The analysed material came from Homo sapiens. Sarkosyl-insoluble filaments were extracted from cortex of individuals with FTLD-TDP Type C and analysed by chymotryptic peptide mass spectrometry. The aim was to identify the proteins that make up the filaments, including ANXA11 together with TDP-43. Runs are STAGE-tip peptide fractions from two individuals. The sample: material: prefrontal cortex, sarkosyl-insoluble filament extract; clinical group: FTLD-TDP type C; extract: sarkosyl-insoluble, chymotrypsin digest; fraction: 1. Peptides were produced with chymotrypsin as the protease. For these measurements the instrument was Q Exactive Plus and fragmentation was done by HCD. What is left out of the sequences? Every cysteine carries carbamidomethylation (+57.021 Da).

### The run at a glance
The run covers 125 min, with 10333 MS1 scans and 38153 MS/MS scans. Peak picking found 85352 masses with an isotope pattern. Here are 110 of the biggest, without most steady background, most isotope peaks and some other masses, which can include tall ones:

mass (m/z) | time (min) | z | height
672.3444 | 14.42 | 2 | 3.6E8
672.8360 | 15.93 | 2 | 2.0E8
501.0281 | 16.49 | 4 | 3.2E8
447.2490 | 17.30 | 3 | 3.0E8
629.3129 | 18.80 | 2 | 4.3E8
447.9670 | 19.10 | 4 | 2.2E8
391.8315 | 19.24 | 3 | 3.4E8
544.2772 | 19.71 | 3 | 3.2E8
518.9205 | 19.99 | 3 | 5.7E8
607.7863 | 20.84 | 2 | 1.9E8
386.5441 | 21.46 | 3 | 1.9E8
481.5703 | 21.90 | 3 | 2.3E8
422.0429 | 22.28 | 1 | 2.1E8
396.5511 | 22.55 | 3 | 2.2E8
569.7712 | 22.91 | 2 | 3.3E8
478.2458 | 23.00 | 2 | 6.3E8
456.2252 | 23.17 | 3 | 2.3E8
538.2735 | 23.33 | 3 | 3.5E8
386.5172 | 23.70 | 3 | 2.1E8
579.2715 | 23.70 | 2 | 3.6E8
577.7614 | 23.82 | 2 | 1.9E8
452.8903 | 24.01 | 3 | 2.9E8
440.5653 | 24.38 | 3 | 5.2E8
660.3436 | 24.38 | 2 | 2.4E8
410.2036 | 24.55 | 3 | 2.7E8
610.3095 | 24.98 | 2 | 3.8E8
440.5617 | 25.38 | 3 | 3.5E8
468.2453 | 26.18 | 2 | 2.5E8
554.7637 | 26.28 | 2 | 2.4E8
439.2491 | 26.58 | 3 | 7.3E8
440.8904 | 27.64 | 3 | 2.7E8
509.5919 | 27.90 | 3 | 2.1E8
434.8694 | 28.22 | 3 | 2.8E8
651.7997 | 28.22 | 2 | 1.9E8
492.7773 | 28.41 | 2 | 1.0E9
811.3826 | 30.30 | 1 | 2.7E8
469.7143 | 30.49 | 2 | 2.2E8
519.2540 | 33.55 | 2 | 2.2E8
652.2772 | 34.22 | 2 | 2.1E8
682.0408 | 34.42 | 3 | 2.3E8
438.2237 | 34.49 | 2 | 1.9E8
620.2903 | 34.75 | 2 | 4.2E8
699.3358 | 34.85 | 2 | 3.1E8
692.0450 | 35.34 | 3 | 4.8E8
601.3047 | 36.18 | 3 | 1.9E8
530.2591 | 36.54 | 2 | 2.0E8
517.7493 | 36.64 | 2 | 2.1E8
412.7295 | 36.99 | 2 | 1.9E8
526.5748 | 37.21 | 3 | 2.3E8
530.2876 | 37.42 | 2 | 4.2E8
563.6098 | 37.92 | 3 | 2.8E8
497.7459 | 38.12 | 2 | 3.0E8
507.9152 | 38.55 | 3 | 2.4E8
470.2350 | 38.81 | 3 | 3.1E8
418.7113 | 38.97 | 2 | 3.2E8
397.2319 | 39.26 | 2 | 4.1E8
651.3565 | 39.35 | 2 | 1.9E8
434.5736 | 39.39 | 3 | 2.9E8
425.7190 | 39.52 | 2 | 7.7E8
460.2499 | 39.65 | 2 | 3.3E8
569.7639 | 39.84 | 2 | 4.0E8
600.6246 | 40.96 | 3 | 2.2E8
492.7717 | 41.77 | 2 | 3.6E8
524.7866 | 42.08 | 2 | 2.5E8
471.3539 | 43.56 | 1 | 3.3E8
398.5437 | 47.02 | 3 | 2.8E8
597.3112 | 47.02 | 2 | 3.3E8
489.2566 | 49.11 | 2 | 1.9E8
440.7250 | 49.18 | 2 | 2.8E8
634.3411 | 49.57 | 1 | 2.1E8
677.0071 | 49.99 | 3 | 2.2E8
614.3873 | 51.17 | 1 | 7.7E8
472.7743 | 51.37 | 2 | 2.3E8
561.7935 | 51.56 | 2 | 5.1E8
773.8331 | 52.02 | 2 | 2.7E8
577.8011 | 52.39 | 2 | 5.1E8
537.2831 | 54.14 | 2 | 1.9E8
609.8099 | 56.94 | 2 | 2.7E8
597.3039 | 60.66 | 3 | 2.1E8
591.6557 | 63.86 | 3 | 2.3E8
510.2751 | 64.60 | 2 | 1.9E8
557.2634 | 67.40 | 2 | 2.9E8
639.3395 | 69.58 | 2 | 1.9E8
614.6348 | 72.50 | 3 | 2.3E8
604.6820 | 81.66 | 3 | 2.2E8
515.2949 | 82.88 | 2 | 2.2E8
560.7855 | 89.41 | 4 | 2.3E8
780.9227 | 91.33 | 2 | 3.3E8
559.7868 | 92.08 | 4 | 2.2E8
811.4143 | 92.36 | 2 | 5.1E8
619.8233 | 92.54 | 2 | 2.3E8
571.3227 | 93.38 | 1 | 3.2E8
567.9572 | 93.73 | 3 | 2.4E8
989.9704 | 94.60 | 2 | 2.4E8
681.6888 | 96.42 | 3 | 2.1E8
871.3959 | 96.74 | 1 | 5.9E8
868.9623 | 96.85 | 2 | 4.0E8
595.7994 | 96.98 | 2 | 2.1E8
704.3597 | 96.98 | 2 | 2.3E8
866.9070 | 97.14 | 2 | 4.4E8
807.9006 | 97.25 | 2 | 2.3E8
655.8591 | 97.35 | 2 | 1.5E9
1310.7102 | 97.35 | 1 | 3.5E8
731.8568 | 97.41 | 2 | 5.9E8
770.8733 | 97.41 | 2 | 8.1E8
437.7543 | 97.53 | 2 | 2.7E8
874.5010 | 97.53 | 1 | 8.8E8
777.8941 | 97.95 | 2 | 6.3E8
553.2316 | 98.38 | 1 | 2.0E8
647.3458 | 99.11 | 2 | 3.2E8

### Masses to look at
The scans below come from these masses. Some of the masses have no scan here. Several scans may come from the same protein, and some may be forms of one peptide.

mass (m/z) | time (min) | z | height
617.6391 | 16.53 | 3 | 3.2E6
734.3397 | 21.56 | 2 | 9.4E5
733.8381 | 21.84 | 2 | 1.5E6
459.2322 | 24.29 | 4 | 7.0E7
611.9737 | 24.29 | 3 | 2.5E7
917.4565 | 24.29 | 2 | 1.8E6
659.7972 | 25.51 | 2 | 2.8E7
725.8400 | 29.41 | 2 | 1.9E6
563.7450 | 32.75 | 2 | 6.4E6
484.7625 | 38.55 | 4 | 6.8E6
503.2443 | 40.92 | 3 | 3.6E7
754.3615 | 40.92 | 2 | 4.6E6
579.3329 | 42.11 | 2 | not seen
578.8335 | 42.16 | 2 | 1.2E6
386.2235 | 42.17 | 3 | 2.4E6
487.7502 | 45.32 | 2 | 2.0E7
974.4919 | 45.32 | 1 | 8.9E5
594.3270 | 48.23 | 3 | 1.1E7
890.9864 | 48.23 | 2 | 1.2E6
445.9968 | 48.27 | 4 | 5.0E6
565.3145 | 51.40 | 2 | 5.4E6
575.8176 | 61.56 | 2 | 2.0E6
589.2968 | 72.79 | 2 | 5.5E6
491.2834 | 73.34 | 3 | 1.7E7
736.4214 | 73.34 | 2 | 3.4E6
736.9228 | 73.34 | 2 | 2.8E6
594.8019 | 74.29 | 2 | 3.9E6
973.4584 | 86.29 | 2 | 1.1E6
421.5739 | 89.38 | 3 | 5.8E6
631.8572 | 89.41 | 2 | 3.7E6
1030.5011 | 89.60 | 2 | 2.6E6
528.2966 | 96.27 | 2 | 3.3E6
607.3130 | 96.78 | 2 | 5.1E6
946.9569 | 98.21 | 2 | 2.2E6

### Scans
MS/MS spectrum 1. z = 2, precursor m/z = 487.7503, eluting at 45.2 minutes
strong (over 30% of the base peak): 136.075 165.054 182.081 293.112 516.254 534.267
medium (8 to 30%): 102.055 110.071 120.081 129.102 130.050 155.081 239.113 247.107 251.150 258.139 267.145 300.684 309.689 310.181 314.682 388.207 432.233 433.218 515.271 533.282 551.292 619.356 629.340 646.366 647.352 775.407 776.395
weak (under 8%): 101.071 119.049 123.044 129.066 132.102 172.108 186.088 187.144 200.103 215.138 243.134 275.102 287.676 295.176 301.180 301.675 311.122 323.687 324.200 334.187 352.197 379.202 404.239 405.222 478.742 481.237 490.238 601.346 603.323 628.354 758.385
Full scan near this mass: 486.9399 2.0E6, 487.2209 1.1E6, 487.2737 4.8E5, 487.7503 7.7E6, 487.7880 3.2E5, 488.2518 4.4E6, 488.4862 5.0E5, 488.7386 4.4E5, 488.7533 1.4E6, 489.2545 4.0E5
Ions assigned: 182.081 y1, 311.122 y2, 775.407 y6, 388.207 y6(2+), 200.103 b2, 551.292 b5, 293.112 y2-H2O, 379.202 y6-H2O(2+), 295.176 b3-H2O, 432.233 b4-H2O, 433.218 b4-NH3, 533.282 b5-H2O, 534.267 b5-NH3, 267.145 b5-H2O(2+), 646.366 b6-H2O, 647.352 b6-NH3, 323.687 b6-H2O(2+), 776.395 b7-NH3, 101.071 a1, 172.108 a2, 478.742 parent-H2O(2+), 187.144 internal TI-CO, 215.138 internal TI, 239.113 internal HT, 243.134 internal IE, 251.150 internal IH, 334.187 internal IHT-H2O, 352.197 internal IHT, 481.237 internal HTIE, 102.055 imm. E, 110.071 imm. H, 136.075 imm. Y
Rank 1: QAIHTIEY
Estimated confidence: 0.99
Protein: V-type proton ATPase 116 kDa subunit a 1 (ATP6V0A1, Q93050) (or a close relative)

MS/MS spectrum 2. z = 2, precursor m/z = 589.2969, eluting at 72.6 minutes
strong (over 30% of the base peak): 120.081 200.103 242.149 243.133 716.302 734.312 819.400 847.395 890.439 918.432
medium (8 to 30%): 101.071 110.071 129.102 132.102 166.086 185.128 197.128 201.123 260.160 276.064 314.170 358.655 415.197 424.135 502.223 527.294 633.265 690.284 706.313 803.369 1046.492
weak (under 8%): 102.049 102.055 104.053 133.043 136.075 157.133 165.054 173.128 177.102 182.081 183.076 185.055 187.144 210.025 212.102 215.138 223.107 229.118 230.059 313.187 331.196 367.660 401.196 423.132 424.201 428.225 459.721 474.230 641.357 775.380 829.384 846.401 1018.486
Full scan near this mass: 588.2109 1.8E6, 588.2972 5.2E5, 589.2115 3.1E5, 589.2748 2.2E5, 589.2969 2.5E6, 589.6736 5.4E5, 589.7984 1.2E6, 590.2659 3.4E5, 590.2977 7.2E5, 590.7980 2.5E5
Ions assigned: 132.102 y1, 260.160 y2, 331.196 y3, 502.223 b4, 633.265 b5, 734.312 b6, 367.660 b6(2+), 847.395 b7, 424.201 b7(2+), 918.432 b8, 459.721 b8(2+), 1046.492 b9, 242.149 y2-H2O, 243.133 y2-NH3, 313.187 y3-H2O, 314.170 y3-NH3, 716.302 b6-H2O, 358.655 b6-H2O(2+), 829.384 b7-H2O, 415.197 b7-H2O(2+), 474.230 a4, 706.313 a6, 819.400 a7, 890.439 a8, 157.133 internal LA-CO, 185.128 internal LA, 187.144 internal TL-CO, 197.128 internal TL-H2O, 200.103 internal AQ, 215.138 internal TL, 101.071 imm. Q, 102.055 imm. E, 104.053 imm. M
Rank 1: RSEEMTLAQL
Estimated confidence: 0.99
Protein: V-type proton ATPase 116 kDa subunit a 1 (ATP6V0A1, Q93050)

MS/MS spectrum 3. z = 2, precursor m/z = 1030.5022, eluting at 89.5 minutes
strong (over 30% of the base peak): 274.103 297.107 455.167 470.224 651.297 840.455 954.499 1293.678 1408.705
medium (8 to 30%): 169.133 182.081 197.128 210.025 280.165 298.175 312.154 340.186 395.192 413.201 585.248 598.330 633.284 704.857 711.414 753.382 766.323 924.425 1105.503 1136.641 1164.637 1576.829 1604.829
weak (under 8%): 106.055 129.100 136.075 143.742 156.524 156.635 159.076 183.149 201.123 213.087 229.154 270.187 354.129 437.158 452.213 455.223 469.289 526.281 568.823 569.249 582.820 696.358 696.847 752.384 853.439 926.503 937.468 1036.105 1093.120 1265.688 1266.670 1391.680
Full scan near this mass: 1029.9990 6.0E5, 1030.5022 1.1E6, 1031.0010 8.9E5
Ions assigned: 182.081 y1, 297.107 y2, 354.129 y3, 651.297 y6, 766.323 y7, 1105.503 y10, 469.289 b4, 598.330 b5, 711.414 b6, 840.455 b7, 954.499 b8, 526.281 b9(2+), 1164.637 b10, 582.820 b10(2+), 1293.678 b11, 1408.705 b12, 704.857 b12(2+), 753.382 b13(2+), 1604.829 b14, 853.439 b15(2+), 633.284 y6-H2O, 937.468 b8-NH3, 1391.680 b12-NH3, 926.503 a8, 1136.641 a10, 1265.688 a11, 1576.829 a14, 159.076 internal TG, 169.133 internal PV-CO, 197.128 internal PV, 201.123 internal VT, 213.087 internal DP, 274.103 internal TGD, 280.165 internal PVT-H2O, 298.175 internal PVT, 312.154 internal DPV, 340.186 internal PLE, 413.201 internal DPVT, 470.224 internal PVTGD, 136.075 imm. Y
Rank 1: LRQAEIENPLEDPVTGDY selected as M+1
Estimated confidence: 0.99
Protein: V-type proton ATPase 116 kDa subunit a 1 (ATP6V0A1, Q93050)

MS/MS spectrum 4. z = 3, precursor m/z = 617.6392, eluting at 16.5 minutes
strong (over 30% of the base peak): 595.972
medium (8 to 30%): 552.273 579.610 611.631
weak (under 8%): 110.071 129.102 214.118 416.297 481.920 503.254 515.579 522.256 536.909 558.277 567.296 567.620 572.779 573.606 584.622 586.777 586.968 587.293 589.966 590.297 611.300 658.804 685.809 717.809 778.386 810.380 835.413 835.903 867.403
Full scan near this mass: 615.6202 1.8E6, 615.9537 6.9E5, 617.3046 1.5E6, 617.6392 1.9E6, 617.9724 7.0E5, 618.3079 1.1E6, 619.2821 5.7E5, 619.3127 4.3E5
Ions assigned: 416.297 y3, 503.254 y11(3+), 214.118 b2, 522.256 b8(2+), 586.777 b9(2+), 717.809 b11(2+), 810.380 y12-NH3(2+), 867.403 y13-NH3(2+), 595.972 parent-CH4SO(3+), 611.300 parent-H2O(3+), 611.631 parent-NH3(3+)
Rank 1: VNEVRRCEEM[Oxidation]DRKL selected as M+1
Estimated confidence: 0.90
Protein: V-type proton ATPase 116 kDa subunit a 1 (ATP6V0A1, Q93050)

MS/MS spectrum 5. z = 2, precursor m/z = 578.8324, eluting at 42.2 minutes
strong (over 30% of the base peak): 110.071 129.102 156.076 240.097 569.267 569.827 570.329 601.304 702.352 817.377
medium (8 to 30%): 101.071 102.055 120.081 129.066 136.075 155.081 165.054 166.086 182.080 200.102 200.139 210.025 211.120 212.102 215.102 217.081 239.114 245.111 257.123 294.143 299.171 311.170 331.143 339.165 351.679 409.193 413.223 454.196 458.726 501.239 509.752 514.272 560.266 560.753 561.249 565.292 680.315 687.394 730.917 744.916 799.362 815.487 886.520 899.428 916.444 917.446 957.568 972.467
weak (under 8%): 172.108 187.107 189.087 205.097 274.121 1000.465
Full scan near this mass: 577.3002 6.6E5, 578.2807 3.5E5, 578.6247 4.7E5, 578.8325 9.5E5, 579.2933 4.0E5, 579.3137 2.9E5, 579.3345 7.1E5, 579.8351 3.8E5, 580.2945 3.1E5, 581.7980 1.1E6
Ions assigned: 205.097 y1, 687.394 y5, 815.487 y6, 886.520 y7, 957.568 y8, 200.102 b2, 101.071 a1, 172.108 a2, 569.827 parent-H2O(2+)
Rank 1: QAAAKNIRVW
Estimated confidence: 0.90
Protein: V-type proton ATPase 116 kDa subunit a 1 (ATP6V0A1, Q93050)

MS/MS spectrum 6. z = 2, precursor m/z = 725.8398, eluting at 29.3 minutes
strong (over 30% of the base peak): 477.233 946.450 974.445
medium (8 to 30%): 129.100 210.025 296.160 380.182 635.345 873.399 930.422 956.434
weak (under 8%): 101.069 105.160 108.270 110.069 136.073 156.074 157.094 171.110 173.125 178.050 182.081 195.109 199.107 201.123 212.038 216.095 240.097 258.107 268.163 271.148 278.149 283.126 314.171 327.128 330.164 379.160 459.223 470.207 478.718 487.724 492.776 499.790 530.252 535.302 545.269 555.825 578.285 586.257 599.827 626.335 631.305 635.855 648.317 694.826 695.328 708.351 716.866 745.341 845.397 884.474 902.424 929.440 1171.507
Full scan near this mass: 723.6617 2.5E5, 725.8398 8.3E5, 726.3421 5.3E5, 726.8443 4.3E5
Ions assigned: 182.081 y1, 283.126 y2, 380.182 y3, 477.233 y4, 578.285 y5, 271.148 b2, 530.252 b4, 631.305 b5, 745.341 b6, 873.399 b7, 974.445 b8, 487.724 b8(2+), 459.223 y4-H2O, 956.434 b8-H2O, 478.718 b8-H2O(2+), 845.397 a7, 946.450 a8, 199.107 internal TP, 278.149 internal TPP-H2O, 296.160 internal TPP, 136.073 imm. Y
Rank 1: NRMQTNQTPPTY
Estimated confidence: 0.99
Protein: V-type proton ATPase 116 kDa subunit a 1 (ATP6V0A1, Q93050)

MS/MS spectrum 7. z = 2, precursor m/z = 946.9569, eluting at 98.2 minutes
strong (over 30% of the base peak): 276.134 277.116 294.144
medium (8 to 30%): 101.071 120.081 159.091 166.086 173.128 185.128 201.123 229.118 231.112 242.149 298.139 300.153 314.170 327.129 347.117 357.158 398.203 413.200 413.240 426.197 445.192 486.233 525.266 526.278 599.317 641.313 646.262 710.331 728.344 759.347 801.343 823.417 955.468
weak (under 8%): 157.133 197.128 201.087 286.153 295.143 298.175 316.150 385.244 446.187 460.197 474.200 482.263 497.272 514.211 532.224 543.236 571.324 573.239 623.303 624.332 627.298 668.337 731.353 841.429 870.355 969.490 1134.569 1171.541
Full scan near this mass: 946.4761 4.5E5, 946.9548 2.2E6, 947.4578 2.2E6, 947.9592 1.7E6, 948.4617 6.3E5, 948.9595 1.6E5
Ions assigned: 166.086 y1, 294.144 y2, 1134.569 y10, 185.128 b2, 314.170 b3, 413.240 b4, 599.317 b5, 759.347 b6, 955.468 b8, 1171.541 b10, 276.134 y2-H2O, 277.116 y2-NH3, 157.133 a2, 385.244 a4, 571.324 a5, 731.353 a6, 298.139 internal VTD-H2O, 298.175 internal PVT, 300.153 internal AEV, 316.150 internal VTD, 357.158 internal CPV, 413.200 internal PVTD, 445.192 internal TDLD, 446.187 internal VWC, 486.233 internal AEVW, 543.236 internal VWCP, 641.313 internal PVTDLD, 101.071 imm. Q, 120.081 imm. F, 159.091 imm. W
Rank 1: IAEVWCPVTDLDSIQF
Estimated confidence: 0.99
Protein: V-type proton ATPase 116 kDa subunit a 1 (ATP6V0A1, Q93050)

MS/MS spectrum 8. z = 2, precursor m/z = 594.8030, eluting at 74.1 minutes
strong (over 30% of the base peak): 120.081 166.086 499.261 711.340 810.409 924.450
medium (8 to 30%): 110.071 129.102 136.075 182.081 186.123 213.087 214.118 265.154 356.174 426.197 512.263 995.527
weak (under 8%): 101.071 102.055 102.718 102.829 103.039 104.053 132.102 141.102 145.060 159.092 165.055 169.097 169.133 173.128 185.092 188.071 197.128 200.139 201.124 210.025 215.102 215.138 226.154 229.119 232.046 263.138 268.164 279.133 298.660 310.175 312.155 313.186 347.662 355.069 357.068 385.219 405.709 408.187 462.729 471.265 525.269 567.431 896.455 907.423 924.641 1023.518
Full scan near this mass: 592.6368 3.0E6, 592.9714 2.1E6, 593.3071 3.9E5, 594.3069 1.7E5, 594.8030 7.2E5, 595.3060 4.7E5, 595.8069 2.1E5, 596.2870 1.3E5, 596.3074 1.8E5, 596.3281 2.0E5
Ions assigned: 166.086 y1, 265.154 y2, 385.219 b3, 499.261 b4, 298.660 b5(2+), 711.340 b6, 356.174 b6(2+), 810.409 b7, 405.709 b7(2+), 924.450 b8, 462.729 b8(2+), 1023.518 b9, 512.263 b9(2+), 347.662 b6-NH3(2+), 907.423 b8-NH3, 471.265 a4, 896.455 a8, 995.527 a9, 185.092 internal PD-CO, 186.123 internal VN-CO, 201.124 internal DL-CO, 213.087 internal PD, 214.118 internal VN, 215.102 internal DV, 229.119 internal DL, 312.155 internal PDV, 313.186 internal VNV, 426.197 internal NPDV, 525.269 internal PDVNV, 120.081 imm. F
Rank 1: RDLNPDVNVF
Estimated confidence: 0.99
Protein: V-type proton ATPase 116 kDa subunit a 1 (ATP6V0A1, Q93050)

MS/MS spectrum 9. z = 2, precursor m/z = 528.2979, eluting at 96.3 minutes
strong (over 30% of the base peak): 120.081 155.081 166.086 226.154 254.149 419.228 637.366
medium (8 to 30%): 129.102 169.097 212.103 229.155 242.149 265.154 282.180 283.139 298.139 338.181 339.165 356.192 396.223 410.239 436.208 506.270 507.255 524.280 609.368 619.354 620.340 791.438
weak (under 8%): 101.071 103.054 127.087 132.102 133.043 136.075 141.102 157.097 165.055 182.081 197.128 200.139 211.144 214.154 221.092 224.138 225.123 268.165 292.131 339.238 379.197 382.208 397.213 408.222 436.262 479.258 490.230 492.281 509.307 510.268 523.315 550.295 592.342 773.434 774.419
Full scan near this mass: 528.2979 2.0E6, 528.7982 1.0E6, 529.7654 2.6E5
Ions assigned: 166.086 y1, 265.154 y2, 419.228 y4, 242.149 b2, 356.192 b3, 524.280 b5, 637.366 b6, 791.438 b8, 224.138 b2-H2O, 225.123 b2-NH3, 338.181 b3-H2O, 339.165 b3-NH3, 506.270 b5-H2O, 507.255 b5-NH3, 619.354 b6-H2O, 620.340 b6-NH3, 773.434 b8-H2O, 774.419 b8-NH3, 101.071 a1, 214.154 a2, 609.368 a6, 127.087 internal PG-CO, 129.102 internal GV-CO, 141.102 internal PA-CO, 155.081 internal PG, 157.097 internal GV, 169.097 internal PA, 211.144 internal LP, 212.103 internal NP, 254.149 internal PGV, 268.165 internal LPG, 282.180 internal PAL, 283.139 internal NPA, 396.223 internal LNPA, 120.081 imm. F
Rank 1: QLNPALPGVF
Estimated confidence: 0.99
Protein: V-type proton ATPase 116 kDa subunit a 1 (ATP6V0A1, Q93050)

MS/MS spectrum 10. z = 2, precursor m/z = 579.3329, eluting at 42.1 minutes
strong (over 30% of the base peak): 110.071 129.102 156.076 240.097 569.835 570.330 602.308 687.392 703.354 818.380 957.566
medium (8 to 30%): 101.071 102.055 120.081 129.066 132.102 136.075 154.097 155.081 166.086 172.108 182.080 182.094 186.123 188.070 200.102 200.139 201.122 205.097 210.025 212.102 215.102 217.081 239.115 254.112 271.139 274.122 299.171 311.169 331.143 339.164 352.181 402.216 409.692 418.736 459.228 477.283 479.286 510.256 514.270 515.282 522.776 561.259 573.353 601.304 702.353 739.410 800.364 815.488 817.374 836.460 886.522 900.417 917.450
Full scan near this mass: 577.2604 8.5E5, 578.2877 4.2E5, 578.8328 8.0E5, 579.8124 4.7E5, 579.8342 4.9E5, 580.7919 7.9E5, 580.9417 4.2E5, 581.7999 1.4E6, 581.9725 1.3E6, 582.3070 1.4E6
Ions assigned: 205.097 y1, 573.353 y4, 687.392 y5, 815.488 y6, 886.522 y7, 957.566 y8, 479.286 y8(2+), 200.102 b2, 271.139 b3, 182.094 b2-H2O, 254.112 b3-NH3, 418.736 b8-NH3(2+), 101.071 a1, 172.108 a2
Rank 1: QAAAKNIRVW selected as M+1
Estimated confidence: 0.99
Protein: V-type proton ATPase 116 kDa subunit a 1 (ATP6V0A1, Q93050)

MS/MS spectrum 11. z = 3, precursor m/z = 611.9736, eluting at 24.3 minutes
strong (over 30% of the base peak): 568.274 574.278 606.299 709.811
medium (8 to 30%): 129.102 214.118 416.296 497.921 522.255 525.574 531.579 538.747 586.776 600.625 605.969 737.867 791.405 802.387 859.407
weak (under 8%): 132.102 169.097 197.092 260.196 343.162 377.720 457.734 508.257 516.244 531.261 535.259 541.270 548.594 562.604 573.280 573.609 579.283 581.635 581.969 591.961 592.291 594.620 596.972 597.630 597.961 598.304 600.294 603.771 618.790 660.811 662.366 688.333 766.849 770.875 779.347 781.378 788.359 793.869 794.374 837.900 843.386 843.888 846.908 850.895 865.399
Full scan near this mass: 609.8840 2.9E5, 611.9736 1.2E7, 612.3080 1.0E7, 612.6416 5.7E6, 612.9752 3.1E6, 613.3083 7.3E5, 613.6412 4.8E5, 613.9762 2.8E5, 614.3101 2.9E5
Ions assigned: 132.102 y1, 260.196 y2, 416.296 y3, 662.366 y5, 791.405 y6, 618.790 y9(2+), 497.921 y11(3+), 214.118 b2, 343.162 b3, 377.720 b6(2+), 457.734 b7(2+), 522.255 b8(2+), 586.776 b9(2+), 709.811 b11(2+), 688.333 y10-NH3(2+), 737.867 y11-NH3(2+), 802.387 y12-NH3(2+), 859.407 y13-NH3(2+), 197.092 b2-NH3, 779.347 b12-NH3(2+), 843.386 b13-NH3(2+), 605.969 parent-H2O(3+), 606.299 parent-NH3(3+), 843.888 b13-NH3(2+) 13C
Rank 1: VNEVRRCEEMDRKL
Estimated confidence: 0.99
Protein: V-type proton ATPase 116 kDa subunit a 1 (ATP6V0A1, Q93050)

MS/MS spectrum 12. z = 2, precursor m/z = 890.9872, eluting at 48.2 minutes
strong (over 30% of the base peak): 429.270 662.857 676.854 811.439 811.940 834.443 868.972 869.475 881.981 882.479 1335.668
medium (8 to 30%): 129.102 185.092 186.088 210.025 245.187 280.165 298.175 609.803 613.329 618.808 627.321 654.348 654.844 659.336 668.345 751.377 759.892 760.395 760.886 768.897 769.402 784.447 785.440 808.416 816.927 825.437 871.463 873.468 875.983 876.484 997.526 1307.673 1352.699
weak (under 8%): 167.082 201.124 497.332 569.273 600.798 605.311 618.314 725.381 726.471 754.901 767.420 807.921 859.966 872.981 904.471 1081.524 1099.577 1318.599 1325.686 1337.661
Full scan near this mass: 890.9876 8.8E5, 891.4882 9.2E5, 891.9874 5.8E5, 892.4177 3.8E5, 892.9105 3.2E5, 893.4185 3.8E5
Ions assigned: 245.187 y2, 429.270 y4, 997.526 y10, 497.332 b4, 784.447 b7, 627.321 b12(2+), 1352.699 b13, 676.854 b13(2+), 725.381 b14(2+), 768.897 b15(2+), 825.437 b16(2+), 605.311 y12-H2O(2+), 767.420 b7-NH3, 904.471 b8-NH3, 618.314 b12-H2O(2+), 618.808 b12-NH3(2+), 1335.668 b13-NH3, 668.345 b13-NH3(2+), 759.892 b15-H2O(2+), 816.927 b16-NH3(2+), 881.981 parent-H2O(2+), 882.479 parent-NH3(2+), 167.082 internal PS-H2O, 185.092 internal PS, 201.124 internal TV, 280.165 internal TVP-H2O, 298.175 internal TVP, 760.395 b15-H2O(2+) 13C, 769.402 b15(2+) 13C
Rank 1: ALRRGTEHSGSTVPSIL
Estimated confidence: 0.90
Protein: V-type proton ATPase 116 kDa subunit a 1 (ATP6V0A1, Q93050)

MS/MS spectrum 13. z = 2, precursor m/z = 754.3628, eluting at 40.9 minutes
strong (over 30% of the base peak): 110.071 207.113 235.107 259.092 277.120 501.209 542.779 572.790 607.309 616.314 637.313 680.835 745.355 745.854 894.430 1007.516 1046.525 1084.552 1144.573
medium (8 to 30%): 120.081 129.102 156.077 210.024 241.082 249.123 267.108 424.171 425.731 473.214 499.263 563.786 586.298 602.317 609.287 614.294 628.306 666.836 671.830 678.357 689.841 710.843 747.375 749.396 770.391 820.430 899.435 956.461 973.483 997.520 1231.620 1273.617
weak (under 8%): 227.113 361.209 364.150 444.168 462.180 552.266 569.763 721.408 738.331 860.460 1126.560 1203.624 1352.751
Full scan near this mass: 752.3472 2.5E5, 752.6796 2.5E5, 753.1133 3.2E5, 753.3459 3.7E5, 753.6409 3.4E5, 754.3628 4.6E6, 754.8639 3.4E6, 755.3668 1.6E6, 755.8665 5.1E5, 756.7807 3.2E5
Ions assigned: 424.171 y3, 552.266 y4, 609.287 y5, 738.331 y6, 894.430 y7, 1007.516 y8, 1144.573 y9, 572.790 y9(2+), 1273.617 y10, 637.313 y10(2+), 710.843 y11(2+), 235.107 b2, 364.150 b3, 501.209 b4, 614.294 b5, 770.391 b6, 899.435 b7, 956.461 b8, 1084.552 b9, 542.779 b9(2+), 1231.620 b10, 616.314 b10(2+), 680.835 b11(2+), 259.092 y2-H2O, 1126.560 y9-H2O, 563.786 y9-H2O(2+), 628.306 y10-H2O(2+), 607.309 b10-H2O(2+), 671.830 b11-H2O(2+), 207.113 a2, 473.214 a4, 586.298 a5, 1203.624 a10, 745.355 parent-H2O(2+), 745.854 parent-NH3(2+), 249.123 internal FE-CO, 267.108 internal EH, 277.120 internal FE, 110.071 imm. H, 120.081 imm. F
Rank 1: SFEHIREGKFEE
Estimated confidence: 0.99
Protein: V-type proton ATPase 116 kDa subunit a 1 (ATP6V0A1, Q93050)
Likely also present: TGTSDPEAAPARTSF, 2+, precursor 754.36. Ions: 462.180 b5, 678.357 y6, 749.396 y7, 820.430 y8, 1046.525 y10

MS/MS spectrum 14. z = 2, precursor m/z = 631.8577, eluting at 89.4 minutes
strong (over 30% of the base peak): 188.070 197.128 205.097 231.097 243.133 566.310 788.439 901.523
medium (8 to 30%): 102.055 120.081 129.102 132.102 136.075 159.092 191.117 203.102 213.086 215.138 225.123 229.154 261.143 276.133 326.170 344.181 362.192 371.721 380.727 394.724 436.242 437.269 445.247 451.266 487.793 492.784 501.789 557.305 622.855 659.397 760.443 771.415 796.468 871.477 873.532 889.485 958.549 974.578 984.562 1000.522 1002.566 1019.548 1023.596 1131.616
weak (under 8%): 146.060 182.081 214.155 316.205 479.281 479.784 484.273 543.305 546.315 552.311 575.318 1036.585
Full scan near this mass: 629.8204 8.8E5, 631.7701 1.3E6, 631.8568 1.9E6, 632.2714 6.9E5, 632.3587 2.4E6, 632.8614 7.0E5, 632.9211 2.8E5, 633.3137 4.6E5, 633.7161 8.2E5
Ions assigned: 132.102 y1, 261.143 y2, 362.192 y3, 546.315 b4, 659.397 b5, 788.439 b6, 394.724 b6(2+), 901.523 b7, 451.266 b7(2+), 1002.566 b8, 501.789 b8(2+), 1131.616 b9, 566.310 b9(2+), 243.133 y2-H2O, 344.181 y3-H2O, 771.415 b6-NH3, 984.562 b8-H2O, 492.784 b8-H2O(2+), 557.305 b9-H2O(2+), 760.443 a6, 873.532 a7, 974.578 a8, 622.855 parent-H2O(2+), 197.128 internal LT-H2O, 203.102 internal TE-CO, 213.086 internal TE-H2O, 215.138 internal LT, 231.097 internal TE, 102.055 imm. E, 120.081 imm. F
Rank 1: KRNFLELTEL
Estimated confidence: 0.99
Protein: V-type proton ATPase 116 kDa subunit a 1 (ATP6V0A1, Q93050)

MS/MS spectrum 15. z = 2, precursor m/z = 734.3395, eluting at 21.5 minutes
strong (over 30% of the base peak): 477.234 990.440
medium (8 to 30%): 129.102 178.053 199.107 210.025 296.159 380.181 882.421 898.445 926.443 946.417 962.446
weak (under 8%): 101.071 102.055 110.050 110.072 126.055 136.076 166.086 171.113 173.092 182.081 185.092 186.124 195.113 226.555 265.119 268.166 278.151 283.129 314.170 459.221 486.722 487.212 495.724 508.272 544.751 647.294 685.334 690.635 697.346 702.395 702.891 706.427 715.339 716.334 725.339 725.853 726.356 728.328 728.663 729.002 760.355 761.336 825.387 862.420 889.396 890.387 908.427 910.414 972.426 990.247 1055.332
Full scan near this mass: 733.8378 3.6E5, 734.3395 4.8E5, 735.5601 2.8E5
Ions assigned: 182.081 y1, 283.129 y2, 380.181 y3, 477.234 y4, 647.294 b5, 761.336 b6, 889.396 b7, 990.440 b8, 495.724 b8(2+), 265.119 y2-H2O, 459.221 y4-H2O, 926.443 b8-CH4SO, 972.426 b8-H2O, 486.722 b8-H2O(2+), 487.212 b8-NH3(2+), 962.446 a8, 171.113 internal TP-CO, 195.113 internal PP, 199.107 internal TP, 278.151 internal TPP-H2O, 296.159 internal TPP, 101.071 imm. Q, 136.076 imm. Y
Rank 1: NRM[Oxidation]QTNQTPPTY selected as M+1
Estimated confidence: 0.99
Protein: V-type proton ATPase 116 kDa subunit a 1 (ATP6V0A1, Q93050)

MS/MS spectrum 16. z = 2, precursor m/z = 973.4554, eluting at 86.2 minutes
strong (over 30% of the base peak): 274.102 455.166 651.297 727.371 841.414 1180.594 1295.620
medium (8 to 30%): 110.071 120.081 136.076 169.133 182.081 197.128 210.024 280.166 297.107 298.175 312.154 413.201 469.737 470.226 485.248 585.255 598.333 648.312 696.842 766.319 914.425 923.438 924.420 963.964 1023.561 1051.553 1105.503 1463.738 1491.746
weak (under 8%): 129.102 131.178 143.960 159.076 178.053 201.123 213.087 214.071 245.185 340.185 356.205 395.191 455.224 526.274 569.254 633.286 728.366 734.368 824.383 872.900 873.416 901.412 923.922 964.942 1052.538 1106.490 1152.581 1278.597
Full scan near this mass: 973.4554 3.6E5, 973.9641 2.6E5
Ions assigned: 182.081 y1, 297.107 y2, 651.297 y6, 766.319 y7, 1105.503 y10, 356.205 b3, 485.248 b4, 598.333 b5, 727.371 b6, 841.414 b7, 469.737 b8(2+), 1051.553 b9, 526.274 b9(2+), 1180.594 b10, 1295.620 b11, 648.312 b11(2+), 696.842 b12(2+), 1491.746 b13, 633.286 y6-H2O, 824.383 b7-NH3, 1278.597 b11-NH3, 1023.561 a9, 1463.738 a13, 964.942 parent-NH3(2+), 159.076 internal TG, 169.133 internal PV-CO, 197.128 internal PV, 201.123 internal VT, 213.087 internal DP, 274.102 internal TGD, 280.166 internal PVT-H2O, 298.175 internal PVT, 312.154 internal DPV, 340.185 internal PLE, 413.201 internal DPVT, 470.226 internal PVTGD, 136.076 imm. Y
Rank 1: RQAEIENPLEDPVTGDY
Estimated confidence: 0.99
Protein: V-type proton ATPase 116 kDa subunit a 1 (ATP6V0A1, Q93050)

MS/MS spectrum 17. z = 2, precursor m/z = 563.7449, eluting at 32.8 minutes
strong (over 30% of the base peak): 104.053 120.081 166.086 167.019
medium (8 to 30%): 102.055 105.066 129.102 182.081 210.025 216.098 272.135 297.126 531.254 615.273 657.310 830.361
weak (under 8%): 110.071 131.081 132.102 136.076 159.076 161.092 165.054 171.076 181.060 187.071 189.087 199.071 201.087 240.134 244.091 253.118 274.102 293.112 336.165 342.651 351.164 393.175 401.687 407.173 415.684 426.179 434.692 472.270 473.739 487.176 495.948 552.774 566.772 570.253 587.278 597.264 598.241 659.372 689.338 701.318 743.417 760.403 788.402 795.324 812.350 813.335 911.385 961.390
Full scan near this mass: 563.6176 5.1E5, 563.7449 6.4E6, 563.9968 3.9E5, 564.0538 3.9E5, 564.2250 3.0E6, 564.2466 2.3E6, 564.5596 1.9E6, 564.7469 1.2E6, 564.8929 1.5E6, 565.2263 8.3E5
Ions assigned: 166.086 y1, 297.126 y2, 911.385 y7, 216.098 b2, 587.278 b5, 701.318 b6, 351.164 b6(2+), 830.361 b7, 415.684 b7(2+), 199.071 b2-NH3, 570.253 b5-NH3, 342.651 b6-NH3(2+), 812.350 b7-H2O, 813.335 b7-NH3, 407.173 b7-NH3(2+), 487.176 internal NENE, 102.055 imm. E, 104.053 imm. M, 120.081 imm. F
Rank 1: SQKNENEMF
Estimated confidence: 0.99
Protein: V-type proton ATPase 116 kDa subunit a 1 (ATP6V0A1, Q93050)

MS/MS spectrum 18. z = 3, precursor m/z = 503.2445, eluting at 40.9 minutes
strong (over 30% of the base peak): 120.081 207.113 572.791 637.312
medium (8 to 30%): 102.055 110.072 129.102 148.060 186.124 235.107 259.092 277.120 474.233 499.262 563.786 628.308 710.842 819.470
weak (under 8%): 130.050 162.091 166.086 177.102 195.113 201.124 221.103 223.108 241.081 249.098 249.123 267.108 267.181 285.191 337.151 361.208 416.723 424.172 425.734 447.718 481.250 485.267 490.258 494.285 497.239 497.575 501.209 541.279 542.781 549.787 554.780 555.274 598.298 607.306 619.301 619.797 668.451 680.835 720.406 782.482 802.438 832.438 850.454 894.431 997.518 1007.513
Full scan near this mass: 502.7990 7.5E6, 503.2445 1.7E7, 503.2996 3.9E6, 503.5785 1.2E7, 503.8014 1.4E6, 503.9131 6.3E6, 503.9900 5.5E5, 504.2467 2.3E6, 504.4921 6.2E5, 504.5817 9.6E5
Same neutral mass as scan 13, in a different charge state and at about the same time. Shared peaks include that scan's b9(2+), b11(2+), y3, y7, y8, y9(2+), y10(2+) and y11(2+).
Ions assigned: 148.060 y1, 424.172 y3, 894.431 y7, 447.718 y7(2+), 1007.513 y8, 572.791 y9(2+), 637.312 y10(2+), 710.842 y11(2+), 474.233 y11(3+), 235.107 b2, 501.209 b4, 542.781 b9(2+), 680.835 b11(2+), 130.050 y1-H2O, 259.092 y2-H2O, 563.786 y9-H2O(2+), 628.308 y10-H2O(2+), 607.306 b10-H2O(2+), 207.113 a2, 497.239 parent-H2O(3+), 249.098 internal EH-H2O, 249.123 internal FE-CO, 267.108 internal EH, 277.120 internal FE, 102.055 imm. E, 110.072 imm. H, 120.081 imm. F, 497.575 parent-H2O(3+) 13C
Rank 1: SFEHIREGKFEE
Estimated confidence: 0.99
Protein: V-type proton ATPase 116 kDa subunit a 1 (ATP6V0A1, Q93050)
Likely also present: GKVKVGVNGF, 2+, precursor 502.80. Ions: 166.086 y1, 186.124 b2, 223.108 y2, 285.191 b3, 337.151 y3, 720.406 y7, 782.482 b8, 819.470 y8

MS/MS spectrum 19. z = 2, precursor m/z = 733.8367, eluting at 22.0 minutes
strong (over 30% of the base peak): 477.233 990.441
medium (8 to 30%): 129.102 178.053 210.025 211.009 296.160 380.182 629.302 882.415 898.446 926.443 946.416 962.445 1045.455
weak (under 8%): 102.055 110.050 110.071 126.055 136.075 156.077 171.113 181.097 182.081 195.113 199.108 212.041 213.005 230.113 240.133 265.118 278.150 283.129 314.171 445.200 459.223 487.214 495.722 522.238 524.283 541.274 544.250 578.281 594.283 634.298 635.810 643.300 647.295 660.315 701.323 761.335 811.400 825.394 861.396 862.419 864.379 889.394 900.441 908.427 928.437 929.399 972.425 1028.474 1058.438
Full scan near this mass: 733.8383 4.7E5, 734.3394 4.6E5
Against scan 6, this peptide measures about 15.99 Da heavier. Shared peaks include scan 6's y1, y2, y3, y4 and y5. Moved by the same mass, divided by the ion's charge: scan 6's b5 to 647.295, b6 to 761.335, b7 to 889.394, b8 to 990.441, b8(2+) to 495.722.
Ions assigned: 182.081 y1, 283.129 y2, 380.182 y3, 477.233 y4, 578.281 y5, 647.295 b5, 761.335 b6, 889.394 b7, 445.200 b7(2+), 990.441 b8, 495.722 b8(2+), 544.250 b9(2+), 643.300 b11(2+), 265.118 y2-H2O, 459.223 y4-H2O, 825.394 b7-CH4SO, 926.443 b8-CH4SO, 972.425 b8-H2O, 487.214 b8-NH3(2+), 634.298 b11-H2O(2+), 861.396 a7, 962.445 a8, 171.113 internal TP-CO, 181.097 internal TP-H2O, 195.113 internal PP, 199.108 internal TP, 230.113 internal QT, 278.150 internal TPP-H2O, 296.160 internal TPP, 136.075 imm. Y
Rank 1: NRM[Oxidation]QTNQTPPTY
Estimated confidence: 0.99
Protein: V-type proton ATPase 116 kDa subunit a 1 (ATP6V0A1, Q93050)

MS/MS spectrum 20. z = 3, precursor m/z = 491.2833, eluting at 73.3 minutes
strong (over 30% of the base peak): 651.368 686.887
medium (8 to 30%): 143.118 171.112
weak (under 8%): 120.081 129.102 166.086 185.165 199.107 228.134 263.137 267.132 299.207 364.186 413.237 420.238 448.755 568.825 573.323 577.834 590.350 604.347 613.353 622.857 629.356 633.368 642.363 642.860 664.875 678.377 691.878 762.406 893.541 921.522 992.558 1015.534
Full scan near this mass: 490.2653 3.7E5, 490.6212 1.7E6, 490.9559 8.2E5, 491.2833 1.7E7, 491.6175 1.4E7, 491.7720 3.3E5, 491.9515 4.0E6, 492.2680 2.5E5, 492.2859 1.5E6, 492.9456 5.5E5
Ions assigned: 166.086 y1, 267.132 y2, 364.186 y3, 633.368 y5, 762.406 y6, 573.323 y9(2+), 622.857 y10(2+), 651.368 y11(2+), 686.887 y12(2+), 171.112 b2, 228.134 b3, 420.238 b8(2+), 1015.534 y8-NH3, 642.363 y11-H2O(2+), 642.860 y11-NH3(2+), 678.377 y12-NH3(2+), 143.118 a2, 199.107 internal PT, 120.081 imm. F
Rank 1: VAGVINRERIPTF
Estimated confidence: 0.99
Protein: V-type proton ATPase 116 kDa subunit a 1 (ATP6V0A1, Q93050)

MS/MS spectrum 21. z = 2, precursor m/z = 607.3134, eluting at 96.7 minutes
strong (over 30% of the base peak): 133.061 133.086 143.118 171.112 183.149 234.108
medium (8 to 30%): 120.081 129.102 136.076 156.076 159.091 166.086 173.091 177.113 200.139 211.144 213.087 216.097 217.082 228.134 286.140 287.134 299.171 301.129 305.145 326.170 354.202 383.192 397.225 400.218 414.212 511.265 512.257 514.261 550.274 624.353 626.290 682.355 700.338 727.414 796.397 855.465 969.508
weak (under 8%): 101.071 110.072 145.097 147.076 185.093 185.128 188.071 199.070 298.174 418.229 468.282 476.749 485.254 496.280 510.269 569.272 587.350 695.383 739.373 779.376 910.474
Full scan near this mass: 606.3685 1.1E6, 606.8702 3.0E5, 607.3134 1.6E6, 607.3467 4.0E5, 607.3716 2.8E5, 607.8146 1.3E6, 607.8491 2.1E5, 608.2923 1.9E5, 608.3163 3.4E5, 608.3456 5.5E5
Ions assigned: 133.061 y1, 234.108 y2, 305.145 y3, 418.229 y4, 171.112 b2, 286.140 b3, 383.192 b4, 496.280 b5, 682.355 b6, 796.397 b7, 216.097 y2-H2O, 217.082 y2-NH3, 287.134 y3-H2O, 400.218 y4-H2O, 514.261 y5-H2O, 700.338 y6-H2O, 910.474 y8-H2O, 779.376 b7-NH3, 143.118 a2, 468.282 a5, 145.097 internal AT-CO, 173.091 internal AT, 183.149 internal PI-CO, 185.093 internal DP-CO, 185.128 internal IA, 200.139 internal NI-CO, 211.144 internal PI, 213.087 internal DP, 228.134 internal NI, 299.171 internal NIA, 301.129 internal WN, 326.170 internal IDP, 397.225 internal PIW, 414.212 internal IWN, 511.265 internal PIWN, 624.353 internal PIWNI, 695.383 internal PIWNIA, 159.091 imm. W
Rank 1: GIDPIWNIATN
Estimated confidence: 0.99
Protein: V-type proton ATPase 116 kDa subunit a 1 (ATP6V0A1, Q93050) (or a close relative)

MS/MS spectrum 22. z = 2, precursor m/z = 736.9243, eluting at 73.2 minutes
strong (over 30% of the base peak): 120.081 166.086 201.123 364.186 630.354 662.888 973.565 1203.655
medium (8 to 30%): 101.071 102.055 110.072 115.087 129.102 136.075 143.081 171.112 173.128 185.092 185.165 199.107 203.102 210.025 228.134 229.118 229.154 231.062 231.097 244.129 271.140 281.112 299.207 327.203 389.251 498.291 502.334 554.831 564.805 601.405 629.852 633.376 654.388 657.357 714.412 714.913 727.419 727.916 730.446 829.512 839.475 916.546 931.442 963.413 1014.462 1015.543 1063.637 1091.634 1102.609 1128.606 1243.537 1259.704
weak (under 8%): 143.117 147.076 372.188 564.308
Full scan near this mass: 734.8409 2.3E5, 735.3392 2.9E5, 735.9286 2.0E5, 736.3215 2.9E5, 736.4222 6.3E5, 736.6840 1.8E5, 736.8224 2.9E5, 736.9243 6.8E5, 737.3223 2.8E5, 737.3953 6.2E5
Ions assigned: 166.086 y1, 364.186 y3, 633.376 y5, 171.112 b2, 228.134 b3, 327.203 b4, 839.475 b8, 498.291 b9(2+), 554.831 b10(2+), 1015.543 y8-NH3, 1128.606 y9-NH3, 564.805 y9-NH3(2+), 1091.634 b10-NH3, 143.117 a2, 299.207 a4, 727.419 parent-H2O(2+), 727.916 parent-NH3(2+), 102.055 imm. E, 120.081 imm. F
Rank 1: VAGVINRERIPTF selected as M+1
Estimated confidence: 0.99
Protein: V-type proton ATPase 116 kDa subunit a 1 (ATP6V0A1, Q93050)

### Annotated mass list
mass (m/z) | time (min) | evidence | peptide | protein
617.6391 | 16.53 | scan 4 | VNEVRRCEEM[Oxidation]DRKL selected as M+1 | ATP6V0A1
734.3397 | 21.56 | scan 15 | NRM[Oxidation]QTNQTPPTY selected as M+1 | ATP6V0A1
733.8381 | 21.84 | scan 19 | NRM[Oxidation]QTNQTPPTY | ATP6V0A1
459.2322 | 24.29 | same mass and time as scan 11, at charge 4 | VNEVRRCEEMDRKL | ATP6V0A1
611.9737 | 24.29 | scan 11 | VNEVRRCEEMDRKL | ATP6V0A1
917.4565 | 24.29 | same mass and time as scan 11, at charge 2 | VNEVRRCEEMDRKL | ATP6V0A1
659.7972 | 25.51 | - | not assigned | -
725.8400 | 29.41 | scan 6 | NRMQTNQTPPTY | ATP6V0A1
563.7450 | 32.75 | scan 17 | SQKNENEMF | ATP6V0A1
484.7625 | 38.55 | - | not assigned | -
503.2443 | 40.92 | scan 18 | SFEHIREGKFEE | ATP6V0A1
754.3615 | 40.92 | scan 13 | SFEHIREGKFEE | ATP6V0A1
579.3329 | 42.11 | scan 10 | QAAAKNIRVW selected as M+1 | ATP6V0A1
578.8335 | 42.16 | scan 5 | QAAAKNIRVW | ATP6V0A1
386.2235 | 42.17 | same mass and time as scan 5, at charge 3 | QAAAKNIRVW | ATP6V0A1
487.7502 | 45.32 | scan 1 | QAIHTIEY | ATP6V0A1 (or a close relative)
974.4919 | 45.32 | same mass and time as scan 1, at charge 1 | QAIHTIEY | ATP6V0A1 (or a close relative)
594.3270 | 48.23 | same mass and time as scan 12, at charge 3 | ALRRGTEHSGSTVPSIL | ATP6V0A1
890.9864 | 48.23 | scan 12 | ALRRGTEHSGSTVPSIL | ATP6V0A1
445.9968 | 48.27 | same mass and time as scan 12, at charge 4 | ALRRGTEHSGSTVPSIL | ATP6V0A1
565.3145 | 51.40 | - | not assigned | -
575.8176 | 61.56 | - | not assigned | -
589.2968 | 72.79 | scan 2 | RSEEMTLAQL | ATP6V0A1
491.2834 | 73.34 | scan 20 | VAGVINRERIPTF | ATP6V0A1
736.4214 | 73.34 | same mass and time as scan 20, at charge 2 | VAGVINRERIPTF | ATP6V0A1
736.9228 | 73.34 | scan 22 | VAGVINRERIPTF selected as M+1 | ATP6V0A1
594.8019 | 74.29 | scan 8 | RDLNPDVNVF | ATP6V0A1
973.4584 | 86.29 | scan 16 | RQAEIENPLEDPVTGDY | ATP6V0A1
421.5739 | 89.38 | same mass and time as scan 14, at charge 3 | KRNFLELTEL | ATP6V0A1
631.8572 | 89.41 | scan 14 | KRNFLELTEL | ATP6V0A1
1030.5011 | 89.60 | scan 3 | LRQAEIENPLEDPVTGDY selected as M+1 | ATP6V0A1
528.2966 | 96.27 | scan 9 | QLNPALPGVF | ATP6V0A1
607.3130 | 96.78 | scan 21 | GIDPIWNIATN | ATP6V0A1 (or a close relative)
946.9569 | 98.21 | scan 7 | IAEVWCPVTDLDSIQF | ATP6V0A1

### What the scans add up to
- Scans 1, 2, 3, 4, 5, 6, 7, 8, 9, 10, 11, 12, 13, 14, 15, 16, 17, 18, 19, 20, 21 and 22: 16 peptides of V-type proton ATPase 116 kDa subunit a 1 (ATP6V0A1, Q93050). These scans cover residues 6-15, 38-47, 52-65, 119-128, 171-183, 197-214, 284-293, 320-364, 432-440, 501-510, 517-527, 720-727 and 826-837 of its 837 residues. 2 of the peptides could also come from a close relative.